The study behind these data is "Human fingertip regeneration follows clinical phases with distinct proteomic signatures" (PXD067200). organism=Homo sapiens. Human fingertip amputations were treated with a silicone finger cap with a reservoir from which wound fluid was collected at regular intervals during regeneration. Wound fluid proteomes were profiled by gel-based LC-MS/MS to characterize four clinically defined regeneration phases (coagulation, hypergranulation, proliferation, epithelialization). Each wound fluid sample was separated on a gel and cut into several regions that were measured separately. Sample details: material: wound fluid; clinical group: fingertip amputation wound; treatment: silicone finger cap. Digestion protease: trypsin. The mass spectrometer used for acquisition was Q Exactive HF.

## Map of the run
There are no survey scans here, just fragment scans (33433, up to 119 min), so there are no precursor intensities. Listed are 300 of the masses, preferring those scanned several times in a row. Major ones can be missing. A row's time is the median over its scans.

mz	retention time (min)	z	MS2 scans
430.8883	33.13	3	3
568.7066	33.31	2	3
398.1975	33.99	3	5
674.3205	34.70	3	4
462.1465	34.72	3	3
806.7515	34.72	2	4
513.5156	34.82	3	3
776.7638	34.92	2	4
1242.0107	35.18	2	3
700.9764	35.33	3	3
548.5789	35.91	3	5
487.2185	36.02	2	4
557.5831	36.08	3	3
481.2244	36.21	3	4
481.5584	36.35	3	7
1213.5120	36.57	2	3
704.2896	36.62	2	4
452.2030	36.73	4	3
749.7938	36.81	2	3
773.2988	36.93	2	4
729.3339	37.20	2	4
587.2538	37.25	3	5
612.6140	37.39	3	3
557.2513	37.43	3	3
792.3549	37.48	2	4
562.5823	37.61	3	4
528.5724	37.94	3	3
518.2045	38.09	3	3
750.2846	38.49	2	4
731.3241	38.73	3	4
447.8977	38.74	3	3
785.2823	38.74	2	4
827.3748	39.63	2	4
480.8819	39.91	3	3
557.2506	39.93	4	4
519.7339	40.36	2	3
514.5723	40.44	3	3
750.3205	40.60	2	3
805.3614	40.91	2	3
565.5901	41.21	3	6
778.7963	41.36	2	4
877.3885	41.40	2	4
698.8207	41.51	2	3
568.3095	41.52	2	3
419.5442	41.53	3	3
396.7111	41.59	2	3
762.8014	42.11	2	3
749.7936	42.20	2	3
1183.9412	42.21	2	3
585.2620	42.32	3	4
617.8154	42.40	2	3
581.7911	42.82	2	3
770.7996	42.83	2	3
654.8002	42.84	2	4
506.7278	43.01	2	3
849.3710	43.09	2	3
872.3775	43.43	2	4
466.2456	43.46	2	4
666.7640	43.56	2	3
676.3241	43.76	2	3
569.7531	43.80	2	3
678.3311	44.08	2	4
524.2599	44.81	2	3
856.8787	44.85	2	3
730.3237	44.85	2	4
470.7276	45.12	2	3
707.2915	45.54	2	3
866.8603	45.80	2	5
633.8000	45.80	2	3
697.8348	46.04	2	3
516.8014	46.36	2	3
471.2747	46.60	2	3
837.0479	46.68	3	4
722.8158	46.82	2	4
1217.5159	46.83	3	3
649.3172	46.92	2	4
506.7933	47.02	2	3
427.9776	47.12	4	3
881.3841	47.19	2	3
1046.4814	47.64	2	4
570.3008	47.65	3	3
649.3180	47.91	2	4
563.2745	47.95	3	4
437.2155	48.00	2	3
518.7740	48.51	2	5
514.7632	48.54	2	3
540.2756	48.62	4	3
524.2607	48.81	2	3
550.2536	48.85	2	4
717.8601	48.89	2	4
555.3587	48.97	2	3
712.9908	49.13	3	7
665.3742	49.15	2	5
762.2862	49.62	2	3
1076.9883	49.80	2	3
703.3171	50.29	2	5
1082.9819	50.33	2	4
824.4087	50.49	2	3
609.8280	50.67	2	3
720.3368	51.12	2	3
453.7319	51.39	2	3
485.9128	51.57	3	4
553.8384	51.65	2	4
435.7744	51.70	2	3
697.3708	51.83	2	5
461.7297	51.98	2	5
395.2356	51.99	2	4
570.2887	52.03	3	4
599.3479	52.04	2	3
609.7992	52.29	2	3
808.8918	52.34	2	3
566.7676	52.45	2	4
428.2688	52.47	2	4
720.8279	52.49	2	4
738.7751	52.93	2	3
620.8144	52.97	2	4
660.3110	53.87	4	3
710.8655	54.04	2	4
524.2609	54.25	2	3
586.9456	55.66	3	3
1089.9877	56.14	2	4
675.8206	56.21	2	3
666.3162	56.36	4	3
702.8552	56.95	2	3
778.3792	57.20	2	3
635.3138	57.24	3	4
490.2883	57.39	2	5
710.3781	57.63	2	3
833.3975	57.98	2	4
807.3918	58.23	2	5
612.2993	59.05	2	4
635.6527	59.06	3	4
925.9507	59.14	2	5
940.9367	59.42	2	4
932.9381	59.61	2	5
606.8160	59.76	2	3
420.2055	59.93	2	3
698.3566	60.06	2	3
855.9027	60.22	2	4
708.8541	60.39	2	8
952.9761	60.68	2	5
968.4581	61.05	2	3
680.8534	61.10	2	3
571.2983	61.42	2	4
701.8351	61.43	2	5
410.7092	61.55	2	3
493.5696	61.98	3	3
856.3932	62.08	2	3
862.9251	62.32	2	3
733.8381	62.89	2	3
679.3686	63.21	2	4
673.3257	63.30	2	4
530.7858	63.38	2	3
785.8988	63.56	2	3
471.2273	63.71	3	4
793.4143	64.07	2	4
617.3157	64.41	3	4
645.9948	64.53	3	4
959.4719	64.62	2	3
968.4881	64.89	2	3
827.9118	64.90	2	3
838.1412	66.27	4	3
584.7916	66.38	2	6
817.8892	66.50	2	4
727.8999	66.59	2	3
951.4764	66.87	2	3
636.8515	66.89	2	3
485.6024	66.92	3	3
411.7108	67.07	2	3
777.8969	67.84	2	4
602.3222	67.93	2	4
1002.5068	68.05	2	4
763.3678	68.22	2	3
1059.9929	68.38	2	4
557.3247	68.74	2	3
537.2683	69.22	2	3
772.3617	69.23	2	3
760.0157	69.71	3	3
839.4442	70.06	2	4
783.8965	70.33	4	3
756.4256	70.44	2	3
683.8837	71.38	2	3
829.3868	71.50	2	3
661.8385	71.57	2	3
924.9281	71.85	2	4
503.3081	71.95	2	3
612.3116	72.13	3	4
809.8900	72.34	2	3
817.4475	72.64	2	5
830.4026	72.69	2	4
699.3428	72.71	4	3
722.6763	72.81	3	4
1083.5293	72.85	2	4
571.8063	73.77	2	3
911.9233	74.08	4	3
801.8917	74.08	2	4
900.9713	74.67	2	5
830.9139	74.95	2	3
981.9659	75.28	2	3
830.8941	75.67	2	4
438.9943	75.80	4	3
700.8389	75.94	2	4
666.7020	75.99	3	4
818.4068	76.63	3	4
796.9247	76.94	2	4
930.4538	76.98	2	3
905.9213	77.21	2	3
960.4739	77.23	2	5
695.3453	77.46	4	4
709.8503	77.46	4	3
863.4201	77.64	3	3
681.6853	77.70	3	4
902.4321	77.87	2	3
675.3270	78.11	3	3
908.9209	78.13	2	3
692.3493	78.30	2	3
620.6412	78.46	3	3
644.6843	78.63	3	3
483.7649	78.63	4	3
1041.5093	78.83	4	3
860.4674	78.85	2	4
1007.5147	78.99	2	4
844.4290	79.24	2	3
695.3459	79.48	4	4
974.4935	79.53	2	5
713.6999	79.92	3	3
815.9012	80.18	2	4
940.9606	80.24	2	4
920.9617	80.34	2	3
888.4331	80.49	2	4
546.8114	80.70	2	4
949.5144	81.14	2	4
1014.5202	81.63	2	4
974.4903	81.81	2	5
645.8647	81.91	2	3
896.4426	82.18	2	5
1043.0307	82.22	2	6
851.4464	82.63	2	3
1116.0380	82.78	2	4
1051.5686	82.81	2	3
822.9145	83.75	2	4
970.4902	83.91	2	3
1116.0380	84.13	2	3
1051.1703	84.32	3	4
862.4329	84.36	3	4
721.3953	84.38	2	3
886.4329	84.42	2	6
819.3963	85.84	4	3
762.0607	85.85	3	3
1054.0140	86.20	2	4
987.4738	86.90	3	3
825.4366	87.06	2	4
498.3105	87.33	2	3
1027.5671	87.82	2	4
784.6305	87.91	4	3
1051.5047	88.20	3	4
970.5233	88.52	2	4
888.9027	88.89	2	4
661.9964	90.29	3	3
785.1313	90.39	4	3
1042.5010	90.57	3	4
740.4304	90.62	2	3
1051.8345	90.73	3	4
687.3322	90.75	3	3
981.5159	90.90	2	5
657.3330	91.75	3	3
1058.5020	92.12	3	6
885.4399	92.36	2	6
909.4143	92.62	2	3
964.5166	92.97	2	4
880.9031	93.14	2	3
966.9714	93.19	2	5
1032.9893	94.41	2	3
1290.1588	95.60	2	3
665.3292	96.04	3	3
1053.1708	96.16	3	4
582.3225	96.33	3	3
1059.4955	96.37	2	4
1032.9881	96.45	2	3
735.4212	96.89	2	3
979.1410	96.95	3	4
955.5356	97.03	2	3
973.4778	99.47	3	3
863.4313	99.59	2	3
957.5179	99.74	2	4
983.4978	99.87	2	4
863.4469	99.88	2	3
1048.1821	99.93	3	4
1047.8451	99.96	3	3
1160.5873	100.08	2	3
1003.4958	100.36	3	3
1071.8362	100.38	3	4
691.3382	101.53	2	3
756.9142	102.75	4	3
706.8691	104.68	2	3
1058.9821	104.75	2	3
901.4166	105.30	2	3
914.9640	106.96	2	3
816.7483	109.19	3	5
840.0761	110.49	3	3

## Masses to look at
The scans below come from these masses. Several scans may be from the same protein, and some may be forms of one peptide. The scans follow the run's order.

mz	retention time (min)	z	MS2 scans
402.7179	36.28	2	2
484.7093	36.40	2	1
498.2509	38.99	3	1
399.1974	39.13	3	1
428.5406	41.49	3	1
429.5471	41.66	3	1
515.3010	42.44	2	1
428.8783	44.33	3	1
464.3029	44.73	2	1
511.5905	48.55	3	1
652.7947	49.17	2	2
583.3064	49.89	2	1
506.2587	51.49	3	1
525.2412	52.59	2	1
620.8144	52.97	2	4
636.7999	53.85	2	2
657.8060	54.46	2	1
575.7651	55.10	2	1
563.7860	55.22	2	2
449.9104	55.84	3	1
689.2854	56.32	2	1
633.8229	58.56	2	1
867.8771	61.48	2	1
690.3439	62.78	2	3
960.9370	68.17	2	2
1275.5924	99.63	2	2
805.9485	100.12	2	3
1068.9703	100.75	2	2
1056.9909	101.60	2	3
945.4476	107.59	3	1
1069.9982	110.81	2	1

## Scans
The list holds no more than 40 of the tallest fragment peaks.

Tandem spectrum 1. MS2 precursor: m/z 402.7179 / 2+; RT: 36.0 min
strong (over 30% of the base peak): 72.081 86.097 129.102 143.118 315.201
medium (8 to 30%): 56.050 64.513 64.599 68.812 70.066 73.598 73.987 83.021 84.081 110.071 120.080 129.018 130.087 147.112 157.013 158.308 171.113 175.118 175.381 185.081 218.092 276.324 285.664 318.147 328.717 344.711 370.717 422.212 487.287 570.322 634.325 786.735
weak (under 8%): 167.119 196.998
Best candidate: GLM[Oxidation]ATPAK - confident, 98%
Source protein: Myeloperoxidase (MPO, P05164) (or a close relative)
Annotated peaks:
* 143.118 = a2
* 86.097 = imm(L/I)
* 315.201 = y3
* 129.102 = y1-H2O
* 171.113 = b2
* 84.081 = imm(K-NH3)
* 570.322 = y6-CH4SO
* 70.066 = imm(P)
* 147.112 = y1
* 487.287 = y5
* 634.325 = y6
* 130.087 = y1-NH3
* 318.147 = b3
* 370.717 = precursor-CH4SO²⁺

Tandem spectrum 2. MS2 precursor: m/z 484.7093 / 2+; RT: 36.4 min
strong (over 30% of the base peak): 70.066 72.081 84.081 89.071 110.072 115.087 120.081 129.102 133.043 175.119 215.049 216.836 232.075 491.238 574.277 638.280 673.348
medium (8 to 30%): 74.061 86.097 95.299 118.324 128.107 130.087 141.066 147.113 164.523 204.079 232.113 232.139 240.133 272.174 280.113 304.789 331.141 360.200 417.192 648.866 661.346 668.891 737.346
Best candidate: AC[Carbamidomethyl]VM[Oxidation]MQGR - probable, 95%
Source protein: Purine nucleoside phosphorylase (PNP, P00491)
Annotated peaks:
* 232.075 = b2
* 673.348 = y6-CH4SO
* 638.280 = y5
* 72.081 = imm(V)
* 574.277 = y5-CH4SO
* 491.238 = y4
* 175.119 = y1
* 133.043 = imm(C(cam))
* 737.346 = y6
* 360.200 = y3
* 331.141 = b3
* 204.079 = a2
* 232.139 = y2

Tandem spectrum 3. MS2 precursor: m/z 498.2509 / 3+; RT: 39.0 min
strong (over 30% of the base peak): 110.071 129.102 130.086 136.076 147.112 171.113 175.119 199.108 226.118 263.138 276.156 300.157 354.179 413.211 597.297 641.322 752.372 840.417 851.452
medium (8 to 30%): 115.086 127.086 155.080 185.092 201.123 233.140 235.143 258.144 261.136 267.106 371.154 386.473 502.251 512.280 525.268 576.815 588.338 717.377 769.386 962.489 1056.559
Best candidate: [Delta:H(2)C(2)]-TATPQQAQEVHEK - probable, 85%
Source protein: Triosephosphate isomerase (TPI1, P60174)
Annotated peaks:
* 129.102 = y1-H2O
* 171.113 = a2
* 147.112 = y1
* 199.108 = b2
* 110.071 = imm(H)
* 226.118 = int(PQ)
* 597.297 = y10²⁺
* 130.086 = y1-NH3
* 840.417 = y7
* 641.322 = y5
* 413.211 = y3
* 276.156 = y2
* 354.179 = int(PQQ)
* 300.157 = b3
* 512.280 = y4
* 258.144 = y2-H2O
* 769.386 = y6
* 267.106 = int(HE)
* 525.268 = b5

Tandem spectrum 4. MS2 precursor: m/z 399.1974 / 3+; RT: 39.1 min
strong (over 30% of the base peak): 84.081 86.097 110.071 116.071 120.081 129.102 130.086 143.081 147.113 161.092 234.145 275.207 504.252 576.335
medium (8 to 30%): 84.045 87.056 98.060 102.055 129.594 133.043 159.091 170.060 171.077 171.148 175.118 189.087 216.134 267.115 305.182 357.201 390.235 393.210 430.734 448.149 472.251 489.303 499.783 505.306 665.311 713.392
Best candidate: STM[Oxidation]FHATVASK - confident, 99%
Source protein: Myeloid cell nuclear differentiation antigen (MNDA, P41218)
Annotated peaks:
* 129.102 = y1-H2O
* 84.081 = imm(K-NH3)
* 120.081 = imm(F)
* 147.113 = y1
* 130.086 = y1-NH3
* 234.145 = y2
* 110.071 = imm(H)
* 161.092 = a2
* 576.335 = y6
* 504.252 = y9²⁺
* 357.201 = y7²⁺
* 305.182 = y3
* 713.392 = y7
* 189.087 = b2
* 472.251 = y9-CH4SO²⁺
* 430.734 = y8²⁺
* 171.077 = b2-H2O
* 216.134 = y2-H2O

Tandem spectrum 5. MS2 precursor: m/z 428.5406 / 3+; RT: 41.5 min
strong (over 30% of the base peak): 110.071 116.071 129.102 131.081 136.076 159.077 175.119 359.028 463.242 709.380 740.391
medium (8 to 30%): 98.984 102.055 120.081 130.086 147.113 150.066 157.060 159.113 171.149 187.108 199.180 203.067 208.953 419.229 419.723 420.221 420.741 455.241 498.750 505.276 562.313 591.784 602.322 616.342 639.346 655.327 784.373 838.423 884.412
Best candidate: TGESAEFVC[Carbamidomethyl]KR - confident, 99%
Source protein: Complement factor H-related protein 1 (CFHR1, Q03591)
Annotated peaks:
* 175.119 = y1
* 159.077 = b2
* 709.380 = y5
* 131.081 = a2
* 463.242 = y3
* 562.313 = y4
* 838.423 = y6
* 120.081 = imm(F)
* 102.055 = imm(E)
* 498.750 = y8²⁺
* 591.784 = y10²⁺

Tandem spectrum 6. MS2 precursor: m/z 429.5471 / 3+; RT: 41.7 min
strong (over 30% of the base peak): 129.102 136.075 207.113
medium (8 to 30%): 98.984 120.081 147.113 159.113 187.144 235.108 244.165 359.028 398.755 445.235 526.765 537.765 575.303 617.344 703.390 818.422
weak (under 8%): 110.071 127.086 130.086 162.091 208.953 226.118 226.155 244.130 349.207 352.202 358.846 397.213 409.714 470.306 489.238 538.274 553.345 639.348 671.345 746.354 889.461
Best candidate: SFYADKPETTK - confident, 99%
Source protein: Alpha-1-acid glycoprotein 2 (ORM2, P19652)
Annotated peaks:
* 207.113 = a2
* 136.075 = imm(Y)
* 129.102 = y1-H2O
* 575.303 = y5
* 120.081 = imm(F)
* 526.765 = y9²⁺
* 235.108 = b2
* 818.422 = y7
* 445.235 = y8²⁺
* 147.113 = y1
* 703.390 = y6
* 889.461 = y8
* 130.086 = y1-NH3
* 244.130 = int(DK)
* 349.207 = y3
* 409.714 = y7²⁺
* 226.155 = int(KP)
* 352.202 = y6²⁺

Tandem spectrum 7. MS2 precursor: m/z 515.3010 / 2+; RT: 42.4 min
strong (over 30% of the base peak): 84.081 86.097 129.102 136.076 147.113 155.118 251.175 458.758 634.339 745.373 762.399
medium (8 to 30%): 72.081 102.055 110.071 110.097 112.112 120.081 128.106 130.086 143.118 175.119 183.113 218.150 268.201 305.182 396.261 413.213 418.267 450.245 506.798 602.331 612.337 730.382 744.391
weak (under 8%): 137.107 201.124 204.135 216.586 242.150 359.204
Best candidate: [Delta:H(2)C(2)]-IKQSELSAK - probable, 85%
Source protein: Apolipoprotein C-I (APOC1, P02654)
Annotated peaks:
* 251.175 = b2-NH3
* 129.102 = y1-H2O
* 762.399 = y7
* 86.097 = imm(L/I)
* 147.113 = y1
* 84.081 = imm(K-NH3)
* 745.373 = y7-NH3
* 634.339 = y6
* 130.086 = y1-NH3
* 268.201 = b2
* 305.182 = y3
* 218.150 = y2
* 744.391 = y7-H2O
* 418.267 = y4
* 112.112 = a1
* 612.337 = b5
* 396.261 = b3
* 102.055 = imm(E)
* 201.124 = y2-NH3
* 242.150 = b4²⁺

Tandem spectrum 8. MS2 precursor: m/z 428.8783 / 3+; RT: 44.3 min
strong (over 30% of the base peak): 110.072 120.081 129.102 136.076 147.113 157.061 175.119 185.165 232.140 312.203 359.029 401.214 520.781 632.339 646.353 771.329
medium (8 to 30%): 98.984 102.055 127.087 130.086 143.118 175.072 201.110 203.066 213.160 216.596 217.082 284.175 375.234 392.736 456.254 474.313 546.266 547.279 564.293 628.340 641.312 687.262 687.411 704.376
Best candidate: [Acetyl]-DSERPSGIPER - likely, 65%
Source protein: Immunoglobulin lambda variable 3-27 (IGLV3-27, P01718) (or a close relative), if the peptide is right
Annotated peaks:
* 401.214 = y3
* 175.119 = y1
* 771.329 = b7
* 520.781 = y9²⁺
* 102.055 = imm(E)
* 456.254 = y8²⁺
* 217.082 = a2
* 201.110 = y3²⁺
* 564.293 = y10²⁺

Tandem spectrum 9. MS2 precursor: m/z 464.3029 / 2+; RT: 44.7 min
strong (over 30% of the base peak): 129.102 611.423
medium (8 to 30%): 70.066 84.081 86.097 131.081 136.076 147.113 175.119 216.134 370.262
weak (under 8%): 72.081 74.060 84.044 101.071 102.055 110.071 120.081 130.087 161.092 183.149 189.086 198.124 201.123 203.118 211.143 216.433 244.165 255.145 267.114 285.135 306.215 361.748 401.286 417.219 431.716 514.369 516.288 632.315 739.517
Best candidate: TSKPIILR - confident, 99%
Source protein: Corticosteroid-binding globulin (SERPINA6, P08185)
Annotated peaks:
* 611.423 = y5
* 84.081 = imm(K-NH3)
* 86.097 = imm(L/I)
* 175.119 = y1
* 70.066 = imm(P)
* 370.262 = y6²⁺
* 74.060 = a1
* 306.215 = y5²⁺
* 161.092 = a2
* 189.086 = b2
* 514.369 = y4
* 401.286 = y3
* 739.517 = y6
* 361.748 = y6-NH3²⁺

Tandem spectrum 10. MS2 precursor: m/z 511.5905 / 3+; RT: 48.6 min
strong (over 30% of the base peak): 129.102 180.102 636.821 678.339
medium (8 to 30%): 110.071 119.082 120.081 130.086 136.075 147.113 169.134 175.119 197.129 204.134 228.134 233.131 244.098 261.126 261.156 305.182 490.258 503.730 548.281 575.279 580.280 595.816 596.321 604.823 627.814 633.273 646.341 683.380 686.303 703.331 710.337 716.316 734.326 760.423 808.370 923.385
Best candidate: IM[Oxidation]IAM[Oxidation]LDRDHTGK - confident, 99%
Source protein: Grancalcin (GCA, P28676)
Annotated peaks:
* 129.102 = y1-H2O
* 678.339 = y12-CH4SO²⁺
* 636.821 = y11²⁺
* 604.823 = y11-CH4SO²⁺
* 261.126 = b2
* 147.113 = y1
* 580.280 = y10²⁺
* 305.182 = y3
* 710.337 = y12²⁺
* 110.071 = imm(H)
* 204.134 = y2
* 197.129 = b2-CH4SO
* 548.281 = y10-CH4SO²⁺
* 130.086 = y1-NH3
* 490.258 = precursor-CH4SO³⁺
* 233.131 = a2
* 627.814 = y11-H2O²⁺

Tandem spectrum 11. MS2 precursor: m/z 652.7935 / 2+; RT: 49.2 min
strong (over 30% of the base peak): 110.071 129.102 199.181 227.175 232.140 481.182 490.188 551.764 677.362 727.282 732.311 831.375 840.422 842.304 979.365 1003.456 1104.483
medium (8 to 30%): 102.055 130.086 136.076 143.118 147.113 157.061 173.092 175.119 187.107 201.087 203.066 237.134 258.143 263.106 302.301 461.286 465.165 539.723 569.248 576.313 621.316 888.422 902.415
Best candidate: SDVM[Dioxidation]YTDWKK - probable, 90%
Source protein: Alpha-1-acid glycoprotein 2 (ORM2, P19652)
Annotated peaks:
* 129.102 = y1-H2O
* 1003.456 = y7
* 551.764 = y8²⁺
* 840.422 = y6
* 677.362 = y5
* 147.113 = y1
* 203.066 = b2
* 130.086 = y1-NH3
* 136.076 = imm(Y)
* 461.286 = y3
* 576.313 = y4
* 465.165 = b4

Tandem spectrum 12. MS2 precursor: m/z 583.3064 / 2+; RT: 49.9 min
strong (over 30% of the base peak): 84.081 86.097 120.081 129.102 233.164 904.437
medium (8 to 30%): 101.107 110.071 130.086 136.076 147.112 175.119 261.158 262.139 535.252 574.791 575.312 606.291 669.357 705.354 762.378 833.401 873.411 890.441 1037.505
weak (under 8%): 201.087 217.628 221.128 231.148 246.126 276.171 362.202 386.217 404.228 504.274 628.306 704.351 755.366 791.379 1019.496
Best candidate: KFQGVAC[Carbamidomethyl]LDK - confident, 99%
Source protein: Myeloid cell nuclear differentiation antigen (MNDA, P41218)
Annotated peaks:
* 129.102 = y1-H2O
* 84.081 = imm(K-NH3)
* 120.081 = imm(F)
* 86.097 = imm(L/I)
* 762.378 = y7
* 147.112 = y1
* 1037.505 = y9
* 873.411 = y8-NH3
* 890.441 = y8
* 606.291 = y5
* 130.086 = y1-NH3
* 574.791 = precursor-NH3²⁺
* 262.139 = y2
* 535.252 = y4
* 101.107 = a1
* 705.354 = y6
* 404.228 = b3
* 276.171 = b2
* 1019.496 = b9
* 791.379 = b7
* 386.217 = b3-H2O

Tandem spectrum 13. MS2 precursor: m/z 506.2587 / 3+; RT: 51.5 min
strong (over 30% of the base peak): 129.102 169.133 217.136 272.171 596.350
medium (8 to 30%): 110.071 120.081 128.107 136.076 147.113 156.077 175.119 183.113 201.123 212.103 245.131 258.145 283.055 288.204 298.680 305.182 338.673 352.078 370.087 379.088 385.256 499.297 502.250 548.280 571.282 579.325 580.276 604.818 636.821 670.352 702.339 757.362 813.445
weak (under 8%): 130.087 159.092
Compared with scan 10, this peptide measures about 16.00 Da lighter. Shared peaks include scan 10's y1, y3, y10²⁺ and y11²⁺. Shifted by that mass, divided by the ion's charge: scan 10's b2 to 245.131, y12²⁺ to 702.339.
Best candidate: IMIAM[Oxidation]LDRDHTGK - probable, 90%
Source protein: Grancalcin (GCA, P28676)
Annotated peaks:
* 217.136 = a2
* 129.102 = y1-H2O
* 636.821 = y11²⁺
* 604.818 = y11-CH4SO²⁺
* 245.131 = b2
* 147.113 = y1
* 580.276 = y10²⁺
* 110.071 = imm(H)
* 548.280 = y10-CH4SO²⁺
* 702.339 = y12²⁺
* 305.182 = y3
* 130.087 = y1-NH3

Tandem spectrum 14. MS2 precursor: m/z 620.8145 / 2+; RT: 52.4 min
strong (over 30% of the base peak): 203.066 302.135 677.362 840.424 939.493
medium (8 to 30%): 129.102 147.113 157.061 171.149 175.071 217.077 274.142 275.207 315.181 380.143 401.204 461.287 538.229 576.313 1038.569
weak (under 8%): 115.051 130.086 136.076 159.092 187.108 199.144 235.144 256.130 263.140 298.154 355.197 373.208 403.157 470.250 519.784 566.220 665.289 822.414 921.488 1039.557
Best candidate: SDVVYTDWKK - confident, 99%
Source protein: Alpha-1-acid glycoprotein 1 (ORM1, P02763)
Annotated peaks:
* 840.424 = y6
* 302.135 = b3
* 939.493 = y7
* 203.066 = b2
* 677.362 = y5
* 461.287 = y3
* 171.149 = int(VV-CO)
* 129.102 = y1-H2O
* 401.204 = b4
* 275.207 = y2
* 175.071 = a2
* 274.142 = a3
* 576.313 = y4
* 380.143 = int(YTD)
* 1038.569 = y8
* 315.181 = int(WK)
* 147.113 = y1
* 199.144 = int(VV)
* 373.208 = a4
* 822.414 = y6-H2O
* 136.076 = imm(Y)
* 159.092 = imm(W)
* 470.250 = y7²⁺
* 566.220 = int(YTDW)
* 130.086 = y1-NH3
* 235.144 = int(VY-CO)
* 921.488 = y7-H2O
* 519.784 = y8²⁺
* 263.140 = int(VY)

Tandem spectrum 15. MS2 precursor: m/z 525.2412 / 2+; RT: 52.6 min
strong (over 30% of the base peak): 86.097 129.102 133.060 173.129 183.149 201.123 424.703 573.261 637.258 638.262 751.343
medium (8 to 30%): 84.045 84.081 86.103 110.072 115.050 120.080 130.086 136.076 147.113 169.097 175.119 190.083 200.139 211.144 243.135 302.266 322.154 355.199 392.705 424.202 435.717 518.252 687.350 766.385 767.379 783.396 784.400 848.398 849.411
Best candidate: SLLEGEGSSGGG - possible, 55%
Source protein: Keratin, type I cytoskeletal 10 (KRT10, P13645) (or a close relative), if the peptide is right
Annotated peaks:
* 86.097 = imm(L/I)
* 173.129 = a2
* 201.123 = b2
* 133.060 = y2
* 115.050 = y2-H2O
* 190.083 = y3
* 84.045 = imm(E-H2O)

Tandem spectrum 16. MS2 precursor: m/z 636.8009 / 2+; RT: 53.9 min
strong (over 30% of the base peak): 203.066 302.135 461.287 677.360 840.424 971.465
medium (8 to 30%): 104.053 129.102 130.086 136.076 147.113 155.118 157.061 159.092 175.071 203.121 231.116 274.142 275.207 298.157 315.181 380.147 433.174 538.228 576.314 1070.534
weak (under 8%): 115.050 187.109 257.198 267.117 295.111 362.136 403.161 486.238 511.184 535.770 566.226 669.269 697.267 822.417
Compared with scan 11, the neutral mass is about 31.99 Da lighter. Shared peaks include that scan's b2, y1, y3, y4, y5 and y6. Moved by the same mass, divided by the ion's charge: that scan's b4 to 433.174, y7 to 971.465, y8²⁺ to 535.770.
Best candidate: SDVMYTDWKK - confident, 99%
Source protein: Alpha-1-acid glycoprotein 2 (ORM2, P19652)
Annotated peaks:
* 840.424 = y6
* 302.135 = b3
* 971.465 = y7
* 203.066 = b2
* 677.360 = y5
* 461.287 = y3
* 129.102 = y1-H2O
* 203.121 = int(VM-CO)
* 275.207 = y2
* 175.071 = a2
* 576.314 = y4
* 147.113 = y1
* 1070.534 = y8
* 315.181 = int(WK)
* 274.142 = a3
* 380.147 = int(YTD)
* 159.092 = imm(W)
* 433.174 = b4
* 231.116 = int(VM)
* 130.086 = y1-NH3
* 136.076 = imm(Y)
* 104.053 = imm(M)
* 511.184 = int(MYTD)
* 535.770 = y8²⁺
* 267.117 = int(MY-CO)
* 486.238 = y7²⁺
* 822.417 = y6-H2O
* 403.161 = int(TDW)
* 295.111 = int(MY)
* 566.226 = int(YTDW)
* 362.136 = int(YTD-H2O)
* 257.198 = y2-H2O

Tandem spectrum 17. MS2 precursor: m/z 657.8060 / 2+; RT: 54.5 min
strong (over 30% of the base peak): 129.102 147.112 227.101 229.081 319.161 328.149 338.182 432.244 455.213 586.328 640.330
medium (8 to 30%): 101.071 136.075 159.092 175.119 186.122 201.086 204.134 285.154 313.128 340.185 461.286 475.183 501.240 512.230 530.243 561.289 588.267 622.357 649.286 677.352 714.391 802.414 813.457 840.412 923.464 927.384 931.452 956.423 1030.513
Relative to scan 16, the neutral mass is about 42.01 Da heavier. Recurring here: scan 16's y1, y3, y5 and y6. Moved by the same mass: that scan's b4 to 475.183.
Best candidate: [Delta:H(2)C(2)]-SDVM[Oxidation]YTDWKK - probable, 85%
Source protein: Alpha-1-acid glycoprotein 2 (ORM2, P19652)
Annotated peaks:
* 229.081 = b2
* 129.102 = y1-H2O
* 328.149 = b3
* 147.112 = y1
* 840.412 = y6
* 677.352 = y5
* 649.286 = precursor-NH3²⁺
* 159.092 = imm(W)
* 201.086 = a2
* 136.075 = imm(Y)
* 475.183 = b4
* 461.286 = y3

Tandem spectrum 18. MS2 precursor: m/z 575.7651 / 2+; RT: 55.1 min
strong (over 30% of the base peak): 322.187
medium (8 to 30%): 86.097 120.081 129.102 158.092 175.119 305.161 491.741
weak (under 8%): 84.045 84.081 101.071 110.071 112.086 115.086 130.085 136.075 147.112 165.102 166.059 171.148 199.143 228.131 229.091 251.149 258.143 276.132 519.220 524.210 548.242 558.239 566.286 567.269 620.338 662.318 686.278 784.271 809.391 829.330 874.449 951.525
Best candidate: LHVDPENFR with an aluminium ion in place of three protons (+23.958 Da) (unlocalised) - probable, 90%
Source protein: Hemoglobin subunit beta (HBB, P68871) (or a close relative)
Annotated peaks:
* 322.187 = y2
* 120.081 = imm(F)
* 175.119 = y1
* 86.097 = imm(L/I)
* 158.092 = y1-NH3
* 305.161 = y2-NH3
* 251.149 = b2
* 110.071 = imm(H)
* 112.086 = imm(R-NH3)
* 519.220 = y8²⁺
* 548.242 = y4-NH3
* 784.271 = y6-NH3
* 662.318 = y5
* 84.045 = imm(E-H2O)
* 829.330 = b7

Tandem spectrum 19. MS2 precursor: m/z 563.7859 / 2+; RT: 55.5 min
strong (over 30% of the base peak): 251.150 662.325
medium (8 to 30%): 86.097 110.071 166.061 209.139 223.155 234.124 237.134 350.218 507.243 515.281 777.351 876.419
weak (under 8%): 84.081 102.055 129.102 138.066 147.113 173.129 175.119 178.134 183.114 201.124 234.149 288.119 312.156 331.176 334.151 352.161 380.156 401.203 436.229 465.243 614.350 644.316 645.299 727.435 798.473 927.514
Relative to scan 18, the neutral mass is about 23.96 Da lighter. The peaks in common include that scan's b2, y1 and y5. Moved by the same mass, divided by the ion's charge: scan 18's y8²⁺ to 507.243.
Best candidate: LHVDPENFR - confident, 99%
Source protein: Hemoglobin subunit beta (HBB, P68871) (or a close relative)
Annotated peaks:
* 662.325 = y5
* 251.150 = b2
* 876.419 = y7
* 777.351 = y6
* 110.071 = imm(H)
* 507.243 = y8²⁺
* 223.155 = a2
* 350.218 = b3
* 86.097 = imm(L/I)
* 237.134 = int(HV)
* 209.139 = int(HV-CO)
* 352.161 = int(HVD)
* 465.243 = b4
* 436.229 = y3
* 175.119 = y1
* 645.299 = y5-NH3
* 312.156 = int(VDP)
* 102.055 = imm(E)
* 644.316 = y5-H2O

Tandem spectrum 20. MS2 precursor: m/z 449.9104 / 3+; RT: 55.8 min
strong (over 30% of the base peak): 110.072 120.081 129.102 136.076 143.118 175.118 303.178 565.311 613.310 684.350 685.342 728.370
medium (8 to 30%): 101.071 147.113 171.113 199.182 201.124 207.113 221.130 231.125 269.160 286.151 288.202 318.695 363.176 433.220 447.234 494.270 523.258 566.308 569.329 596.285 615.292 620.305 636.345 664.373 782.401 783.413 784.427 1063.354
Best candidate: DKHLAVAYFQR - confident, 99%
Source protein: Neutrophil cytosol factor 2 (NCF2, P19878)
Annotated peaks:
* 136.076 = imm(Y)
* 613.310 = y4
* 684.350 = y5
* 120.081 = imm(F)
* 175.118 = y1
* 565.311 = b5
* 303.178 = y2
* 143.118 = int(AV-CO)
* 110.072 = imm(H)
* 783.413 = y6
* 171.113 = int(AV)
* 494.270 = b4
* 664.373 = b6
* 286.151 = y2-NH3
* 363.176 = b3-H2O
* 433.220 = y3-NH3
* 101.071 = imm(Q)
* 596.285 = y4-NH3

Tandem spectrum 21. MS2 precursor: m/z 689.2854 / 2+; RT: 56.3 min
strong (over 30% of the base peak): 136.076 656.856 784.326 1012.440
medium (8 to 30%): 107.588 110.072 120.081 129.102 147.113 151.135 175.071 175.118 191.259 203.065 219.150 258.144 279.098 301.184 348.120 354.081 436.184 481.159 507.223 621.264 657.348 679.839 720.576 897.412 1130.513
Best candidate: DSYDIYNAC[Carbamidomethyl]EK - confident, 99%
Source protein: Nicotinamide phosphoribosyltransferase (NAMPT, P43490)
Annotated peaks:
* 136.076 = imm(Y)
* 784.326 = y6
* 1012.440 = y8
* 621.264 = y5
* 507.223 = y4
* 897.412 = y7
* 481.159 = b4
* 348.120 = b3-H2O
* 129.102 = y1-H2O
* 147.113 = y1
* 436.184 = y3
* 279.098 = int(YD)
* 175.071 = a2
* 203.065 = b2
* 258.144 = y2-H2O

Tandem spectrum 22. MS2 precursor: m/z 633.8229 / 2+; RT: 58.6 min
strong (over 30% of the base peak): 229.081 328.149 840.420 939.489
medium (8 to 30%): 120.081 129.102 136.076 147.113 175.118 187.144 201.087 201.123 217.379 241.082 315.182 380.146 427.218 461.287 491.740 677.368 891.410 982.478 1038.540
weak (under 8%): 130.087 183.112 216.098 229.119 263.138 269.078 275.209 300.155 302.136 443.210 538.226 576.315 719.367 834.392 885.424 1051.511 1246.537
Relative to scan 14, this peptide measures about 26.02 Da heavier. Recurring here: scan 14's y1, y2, y3, y4, y5, y6 and y7. Shifted by that mass: that scan's b2 to 229.081, b3 to 328.149, b4 to 427.218.
Best candidate: [Delta:H(2)C(2)]-SDVVYTDWKK - probable, 85%
Source protein: Alpha-1-acid glycoprotein 1 (ORM1, P02763)
Annotated peaks:
* 229.081 = b2
* 328.149 = b3
* 840.420 = y6
* 939.489 = y7
* 201.087 = a2
* 129.102 = y1-H2O
* 677.368 = y5
* 136.076 = imm(Y)
* 147.113 = y1
* 461.287 = y3
* 427.218 = b4
* 315.182 = int(WK)
* 380.146 = int(YTD)
* 130.087 = y1-NH3
* 300.155 = a3
* 263.138 = int(VY)
* 275.209 = y2
* 576.315 = y4

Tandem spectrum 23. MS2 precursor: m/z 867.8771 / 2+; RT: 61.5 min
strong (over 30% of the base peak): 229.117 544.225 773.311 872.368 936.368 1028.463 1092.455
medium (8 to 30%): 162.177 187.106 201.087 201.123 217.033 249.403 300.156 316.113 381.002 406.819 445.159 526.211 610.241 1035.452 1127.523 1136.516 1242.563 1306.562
Best candidate: VEAEDVGVYYC[Carbamidomethyl]M[Oxidation]QR - confident, 99%
Source protein: Immunoglobulin kappa variable 2-40 (IGKV2-40, A0A087WW87)
Annotated peaks:
* 1092.455 = y8
* 936.368 = y6
* 1028.463 = y8-CH4SO
* 229.117 = b2
* 773.311 = y5
* 872.368 = y6-CH4SO
* 544.225 = b5
* 201.123 = a2
* 1306.562 = y10
* 300.156 = b3
* 316.113 = int(AED)
* 201.087 = int(EA)
* 610.241 = y4
* 526.211 = b5-H2O
* 1242.563 = y10-CH4SO
* 1127.523 = y9-CH4SO
* 445.159 = int(EAED)
* 1035.452 = y7

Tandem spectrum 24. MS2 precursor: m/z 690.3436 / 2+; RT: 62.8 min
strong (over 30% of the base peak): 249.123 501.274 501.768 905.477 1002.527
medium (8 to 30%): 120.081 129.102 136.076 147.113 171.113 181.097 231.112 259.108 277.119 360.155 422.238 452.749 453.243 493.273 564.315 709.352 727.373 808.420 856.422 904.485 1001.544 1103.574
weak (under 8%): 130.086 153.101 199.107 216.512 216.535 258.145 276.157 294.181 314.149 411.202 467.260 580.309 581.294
Best candidate: EFTPPVQAAYQ[Deamidated]K - probable, 95%
Source protein: Hemoglobin subunit beta (HBB, P68871) (or a close relative)
Annotated peaks:
* 501.768 = y9²⁺
* 1002.527 = y9
* 905.477 = y8
* 249.123 = a2
* 277.119 = b2
* 259.108 = b2-H2O
* 360.155 = b3-H2O
* 136.076 = imm(Y)
* 129.102 = y1-H2O
* 147.113 = y1
* 564.315 = int(PPVQAA)
* 453.243 = y8²⁺
* 120.081 = imm(F)
* 181.097 = int(TP-H2O)
* 171.113 = int(TP-CO)
* 1103.574 = y10
* 422.238 = int(PPVQ)
* 709.352 = y6
* 808.420 = y7
* 199.107 = int(TP)
* 130.086 = y1-NH3
* 258.145 = y2-H2O
* 581.294 = y5
* 467.260 = int(PVQAA)
* 294.181 = int(PPV)
* 276.157 = y2

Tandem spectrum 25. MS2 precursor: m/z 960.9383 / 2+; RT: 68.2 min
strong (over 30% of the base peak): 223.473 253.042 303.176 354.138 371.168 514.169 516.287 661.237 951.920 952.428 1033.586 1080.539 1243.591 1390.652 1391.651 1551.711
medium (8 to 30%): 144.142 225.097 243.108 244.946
Best candidate: QNQC[Carbamidomethyl]FYNSSYLNVQR - confident, 99%
Source protein: Alpha-1-acid glycoprotein 2 (ORM2, P19652)
Annotated peaks:
* 1243.591 = y10
* 1080.539 = y9
* 514.169 = b4-NH3
* 952.428 = precursor-NH3²⁺
* 371.168 = b3
* 303.176 = y2
* 516.287 = y4
* 354.138 = b3-NH3
* 951.920 = precursor-H2O²⁺
* 661.237 = b5-NH3
* 225.097 = b2-H2O
* 243.108 = b2

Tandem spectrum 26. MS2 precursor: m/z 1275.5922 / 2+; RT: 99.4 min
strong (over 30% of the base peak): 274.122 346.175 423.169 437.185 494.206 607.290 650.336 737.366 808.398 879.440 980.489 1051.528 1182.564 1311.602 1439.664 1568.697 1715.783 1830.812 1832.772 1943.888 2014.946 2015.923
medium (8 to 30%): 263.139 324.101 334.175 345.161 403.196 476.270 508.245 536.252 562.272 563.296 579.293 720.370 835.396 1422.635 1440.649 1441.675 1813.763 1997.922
Best candidate: LC[Carbamidomethyl]YVALDFEQEMATAASSSSLEK - confident, 99%
Source protein: Actin, cytoplasmic 2 (ACTG1, P63261) (or a close relative)
Annotated peaks:
* 437.185 = b3
* 274.122 = b2
* 1830.812 = y17
* 980.489 = y10
* 737.366 = y7
* 808.398 = y8
* 1182.564 = y12
* 1051.528 = y11
* 879.440 = y9
* 1715.783 = y16
* 1568.697 = y15
* 607.290 = b5
* 2014.946 = y19
* 1311.602 = y13
* 1439.664 = y14
* 1943.888 = y18
* 494.206 = int(C[Carbamidomethyl]YVA)
* 650.336 = y6
* 423.169 = int(C[Carbamidomethyl]YV)
* 720.370 = b6
* 536.252 = b4
* 1422.635 = y14-NH3
* 476.270 = y4
* 835.396 = b7
* 563.296 = y5
* 579.293 = a5
* 324.101 = int(C[Carbamidomethyl]Y)
* 1813.763 = y17-NH3
* 263.139 = int(YV)
* 334.175 = int(YVA)
* 1997.922 = y19-NH3

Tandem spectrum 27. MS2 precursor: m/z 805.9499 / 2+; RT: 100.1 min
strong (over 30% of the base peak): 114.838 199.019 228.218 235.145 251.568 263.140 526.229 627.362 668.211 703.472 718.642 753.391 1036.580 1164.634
Best candidate: YVAIQAVLSLYASGR - probable, 90%
Source protein: Actin, cytoplasmic 2 (ACTG1, P63261) (or a close relative)
Annotated peaks:
* 1164.634 = y11
* 753.391 = y7
* 1036.580 = y10
* 263.140 = b2
* 235.145 = a2

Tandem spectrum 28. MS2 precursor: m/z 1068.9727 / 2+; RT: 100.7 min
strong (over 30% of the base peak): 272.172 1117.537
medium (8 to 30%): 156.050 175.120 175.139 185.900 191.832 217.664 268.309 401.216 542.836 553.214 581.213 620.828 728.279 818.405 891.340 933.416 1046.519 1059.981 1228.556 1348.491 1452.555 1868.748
Best candidate: EQLGEFYEALDC[Carbamidomethyl]LC[Carbamidomethyl]IPR plus an aluminium ion in place of three protons (+23.958 Da), site not determined - probable, 90%
Source protein: Alpha-1-acid glycoprotein 2 (ORM2, P19652)
Annotated peaks:
* 272.172 = y2
* 1117.537 = y9
* 581.213 = b5
* 728.279 = b6
* 818.405 = y6
* 891.340 = b7
* 175.120 = y1
* 1059.981 = precursor-H2O²⁺
* 1046.519 = y8
* 933.416 = y7
* 553.214 = a5

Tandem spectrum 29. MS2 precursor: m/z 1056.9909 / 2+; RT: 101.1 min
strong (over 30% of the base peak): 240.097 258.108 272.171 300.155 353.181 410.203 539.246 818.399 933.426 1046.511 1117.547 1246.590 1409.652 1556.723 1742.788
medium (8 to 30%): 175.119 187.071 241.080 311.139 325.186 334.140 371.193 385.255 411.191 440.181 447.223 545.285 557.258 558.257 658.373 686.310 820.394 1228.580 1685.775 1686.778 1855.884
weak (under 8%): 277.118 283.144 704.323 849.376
Relative to scan 28, this peptide measures about 23.96 Da lighter. Shared peaks include scan 28's y1, y2, y6, y7, y8 and y9. Moved by the same mass: scan 28's b5 to 557.258, b6 to 704.323.
Best candidate: EQLGEFYEALDC[Carbamidomethyl]LC[Carbamidomethyl]IPR - confident, 99%
Source protein: Alpha-1-acid glycoprotein 2 (ORM2, P19652)
Annotated peaks:
* 1409.652 = y11
* 272.171 = y2
* 1246.590 = y10
* 1117.547 = y9
* 933.426 = y7
* 1556.723 = y12
* 818.399 = y6
* 1046.511 = y8
* 258.108 = b2
* 353.181 = b3-H2O
* 240.097 = b2-H2O
* 1742.788 = y14
* 300.155 = int(LGE)
* 539.246 = b5-H2O
* 410.203 = b4-H2O
* 545.285 = y4
* 385.255 = y3
* 334.140 = int(GEF)
* 658.373 = y5
* 686.310 = b6-H2O
* 1855.884 = y15
* 187.071 = int(GE)
* 1686.778 = y13 13C
* 175.119 = y1
* 1685.775 = y13
* 1228.580 = y10-H2O
* 241.080 = b2-NH3
* 447.223 = int(LGEF)
* 411.191 = b4-NH3
* 557.258 = b5
* 371.193 = b3
* 311.139 = int(FY)
* 440.181 = int(EFY)
* 704.323 = b6
* 849.376 = b7-H2O
* 283.144 = int(FY-CO)
* 277.118 = int(EF)

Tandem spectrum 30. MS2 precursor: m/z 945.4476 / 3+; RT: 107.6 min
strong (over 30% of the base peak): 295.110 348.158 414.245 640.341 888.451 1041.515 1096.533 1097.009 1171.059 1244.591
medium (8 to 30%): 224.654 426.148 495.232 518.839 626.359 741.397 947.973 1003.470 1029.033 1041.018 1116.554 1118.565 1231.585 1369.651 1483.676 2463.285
Best candidate: SLM[Oxidation]FMQWGQLLDHDLDFTPEPAAR - confident, 99%
Source protein: Myeloperoxidase (MPO, P05164)
Annotated peaks:
* 640.341 = y6
* 414.245 = y4
* 348.158 = b3
* 1096.533 = y19-NH3²⁺
* 295.110 = int(M[Oxidation]F)
* 888.451 = y8
* 1041.515 = y18²⁺ 13C
* 1483.676 = y13
* 1003.470 = y9
* 1116.554 = y10
* 1231.585 = y11
* 741.397 = y7
* 495.232 = b4
* 947.973 = y17²⁺
* 1041.018 = y18²⁺
* 426.148 = int(M[Oxidation]FM)

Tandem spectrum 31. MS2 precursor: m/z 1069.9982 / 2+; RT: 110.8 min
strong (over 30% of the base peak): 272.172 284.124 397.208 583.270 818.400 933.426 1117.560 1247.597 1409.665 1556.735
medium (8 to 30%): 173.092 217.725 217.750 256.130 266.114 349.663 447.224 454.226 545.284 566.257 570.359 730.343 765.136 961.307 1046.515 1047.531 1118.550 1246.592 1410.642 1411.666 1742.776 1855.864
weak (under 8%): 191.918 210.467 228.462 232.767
Compared with scan 29, this peptide measures about 26.01 Da heavier. Recurring here: that scan's y7, y8, y9, y10, y11, y12, y14 and y15. Shifted by that mass: that scan's b2 to 284.124, b3 to 397.208, b5 to 583.270, b6 to 730.343.
Best candidate: [Delta:H(2)C(2)]-EQLGEFYEALDC[Carbamidomethyl]LC[Carbamidomethyl]IPR - probable, 90%
Source protein: Alpha-1-acid glycoprotein 2 (ORM2, P19652)
Annotated peaks:
* 284.124 = b2
* 272.172 = y2
* 1409.665 = y11
* 1556.735 = y12
* 1117.560 = y9
* 583.270 = b5
* 818.400 = y6
* 933.426 = y7
* 397.208 = b3
* 1247.597 = y10 13C
* 1246.592 = y10
* 1742.776 = y14
* 1046.515 = y8
* 1855.864 = y15
* 730.343 = b6
* 545.284 = y4
* 454.226 = b4
* 447.224 = int(LGEF)
* 256.130 = a2
* 266.114 = b2-H2O
* 566.257 = b5-NH3

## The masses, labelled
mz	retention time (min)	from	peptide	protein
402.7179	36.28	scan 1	GLM[Oxidation]ATPAK	MPO (or a close relative)
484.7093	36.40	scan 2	AC[Carbamidomethyl]VM[Oxidation]MQGR	PNP
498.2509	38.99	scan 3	[Delta:H(2)C(2)]-TATPQQAQEVHEK	TPI1
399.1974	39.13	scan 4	STM[Oxidation]FHATVASK	MNDA
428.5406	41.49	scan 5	TGESAEFVC[Carbamidomethyl]KR	CFHR1
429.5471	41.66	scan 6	SFYADKPETTK	ORM2
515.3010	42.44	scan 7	[Delta:H(2)C(2)]-IKQSELSAK	APOC1
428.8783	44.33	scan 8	[Acetyl]-DSERPSGIPER (uncertain)	IGLV3-27 (or a close relative), if the peptide is right
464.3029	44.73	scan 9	TSKPIILR	SERPINA6
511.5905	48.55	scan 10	IM[Oxidation]IAM[Oxidation]LDRDHTGK	GCA
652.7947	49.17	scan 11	SDVM[Dioxidation]YTDWKK	ORM2
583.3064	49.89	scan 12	KFQGVAC[Carbamidomethyl]LDK	MNDA
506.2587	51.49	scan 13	IMIAM[Oxidation]LDRDHTGK	GCA
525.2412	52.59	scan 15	SLLEGEGSSGGG (uncertain)	KRT10 (or a close relative), if the peptide is right
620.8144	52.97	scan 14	SDVVYTDWKK	ORM1
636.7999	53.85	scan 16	SDVMYTDWKK	ORM2
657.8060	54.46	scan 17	[Delta:H(2)C(2)]-SDVM[Oxidation]YTDWKK	ORM2
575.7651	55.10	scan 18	LHVDPENFR, carrying an aluminium ion in place of three protons (+23.958 Da) at an undetermined site	HBB (or a close relative)
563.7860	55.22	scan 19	LHVDPENFR	HBB (or a close relative)
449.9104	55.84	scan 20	DKHLAVAYFQR	NCF2
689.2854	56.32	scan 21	DSYDIYNAC[Carbamidomethyl]EK	NAMPT
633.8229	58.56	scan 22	[Delta:H(2)C(2)]-SDVVYTDWKK	ORM1
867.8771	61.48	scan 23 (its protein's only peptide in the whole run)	VEAEDVGVYYC[Carbamidomethyl]M[Oxidation]QR	IGKV2-40 (rests on one peptide)
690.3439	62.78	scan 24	EFTPPVQAAYQ[Deamidated]K	HBB (or a close relative)
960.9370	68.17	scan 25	QNQC[Carbamidomethyl]FYNSSYLNVQR	ORM2
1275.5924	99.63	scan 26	LC[Carbamidomethyl]YVALDFEQEMATAASSSSLEK	ACTG1 (or a close relative)
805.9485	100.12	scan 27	YVAIQAVLSLYASGR	ACTG1 (or a close relative)
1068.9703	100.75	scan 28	EQLGEFYEALDC[Carbamidomethyl]LC[Carbamidomethyl]IPR with an aluminium ion in place of three protons (+23.958 Da) (unlocalised)	ORM2
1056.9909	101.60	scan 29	EQLGEFYEALDC[Carbamidomethyl]LC[Carbamidomethyl]IPR	ORM2
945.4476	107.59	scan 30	SLM[Oxidation]FMQWGQLLDHDLDFTPEPAAR	MPO
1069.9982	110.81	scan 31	[Delta:H(2)C(2)]-EQLGEFYEALDC[Carbamidomethyl]LC[Carbamidomethyl]IPR	ORM2

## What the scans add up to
- Scans 1 and 30: 2 peptides of Myeloperoxidase (MPO, P05164). These scans cover residues 249-272 and 549-556 of its 745 residues. 1 of the peptides could also come from a close relative.
- Scans 4 and 12: 2 peptides of Myeloid cell nuclear differentiation antigen (MNDA, P41218). These scans cover residues 55-64 and 233-243 of its 407 residues.
- Scans 6, 11, 16, 17, 25, 28, 29 and 31: 4 peptides of Alpha-1-acid glycoprotein 2 (ORM2, P19652). These scans cover residues 87-101 and 143-180 of its 201 residues.
- Scans 18, 19 and 24: 2 peptides of Hemoglobin subunit beta (HBB, P68871). These scans cover residues 97-105 and 122-133 of its 147 residues. 1 of the peptides could also come from a close relative.
- Scans 26 and 27: 2 peptides of Actin, cytoplasmic 2 (ACTG1, P63261). These scans cover residues 133-147 and 216-238 of its 375 residues. Each could also come from a close relative.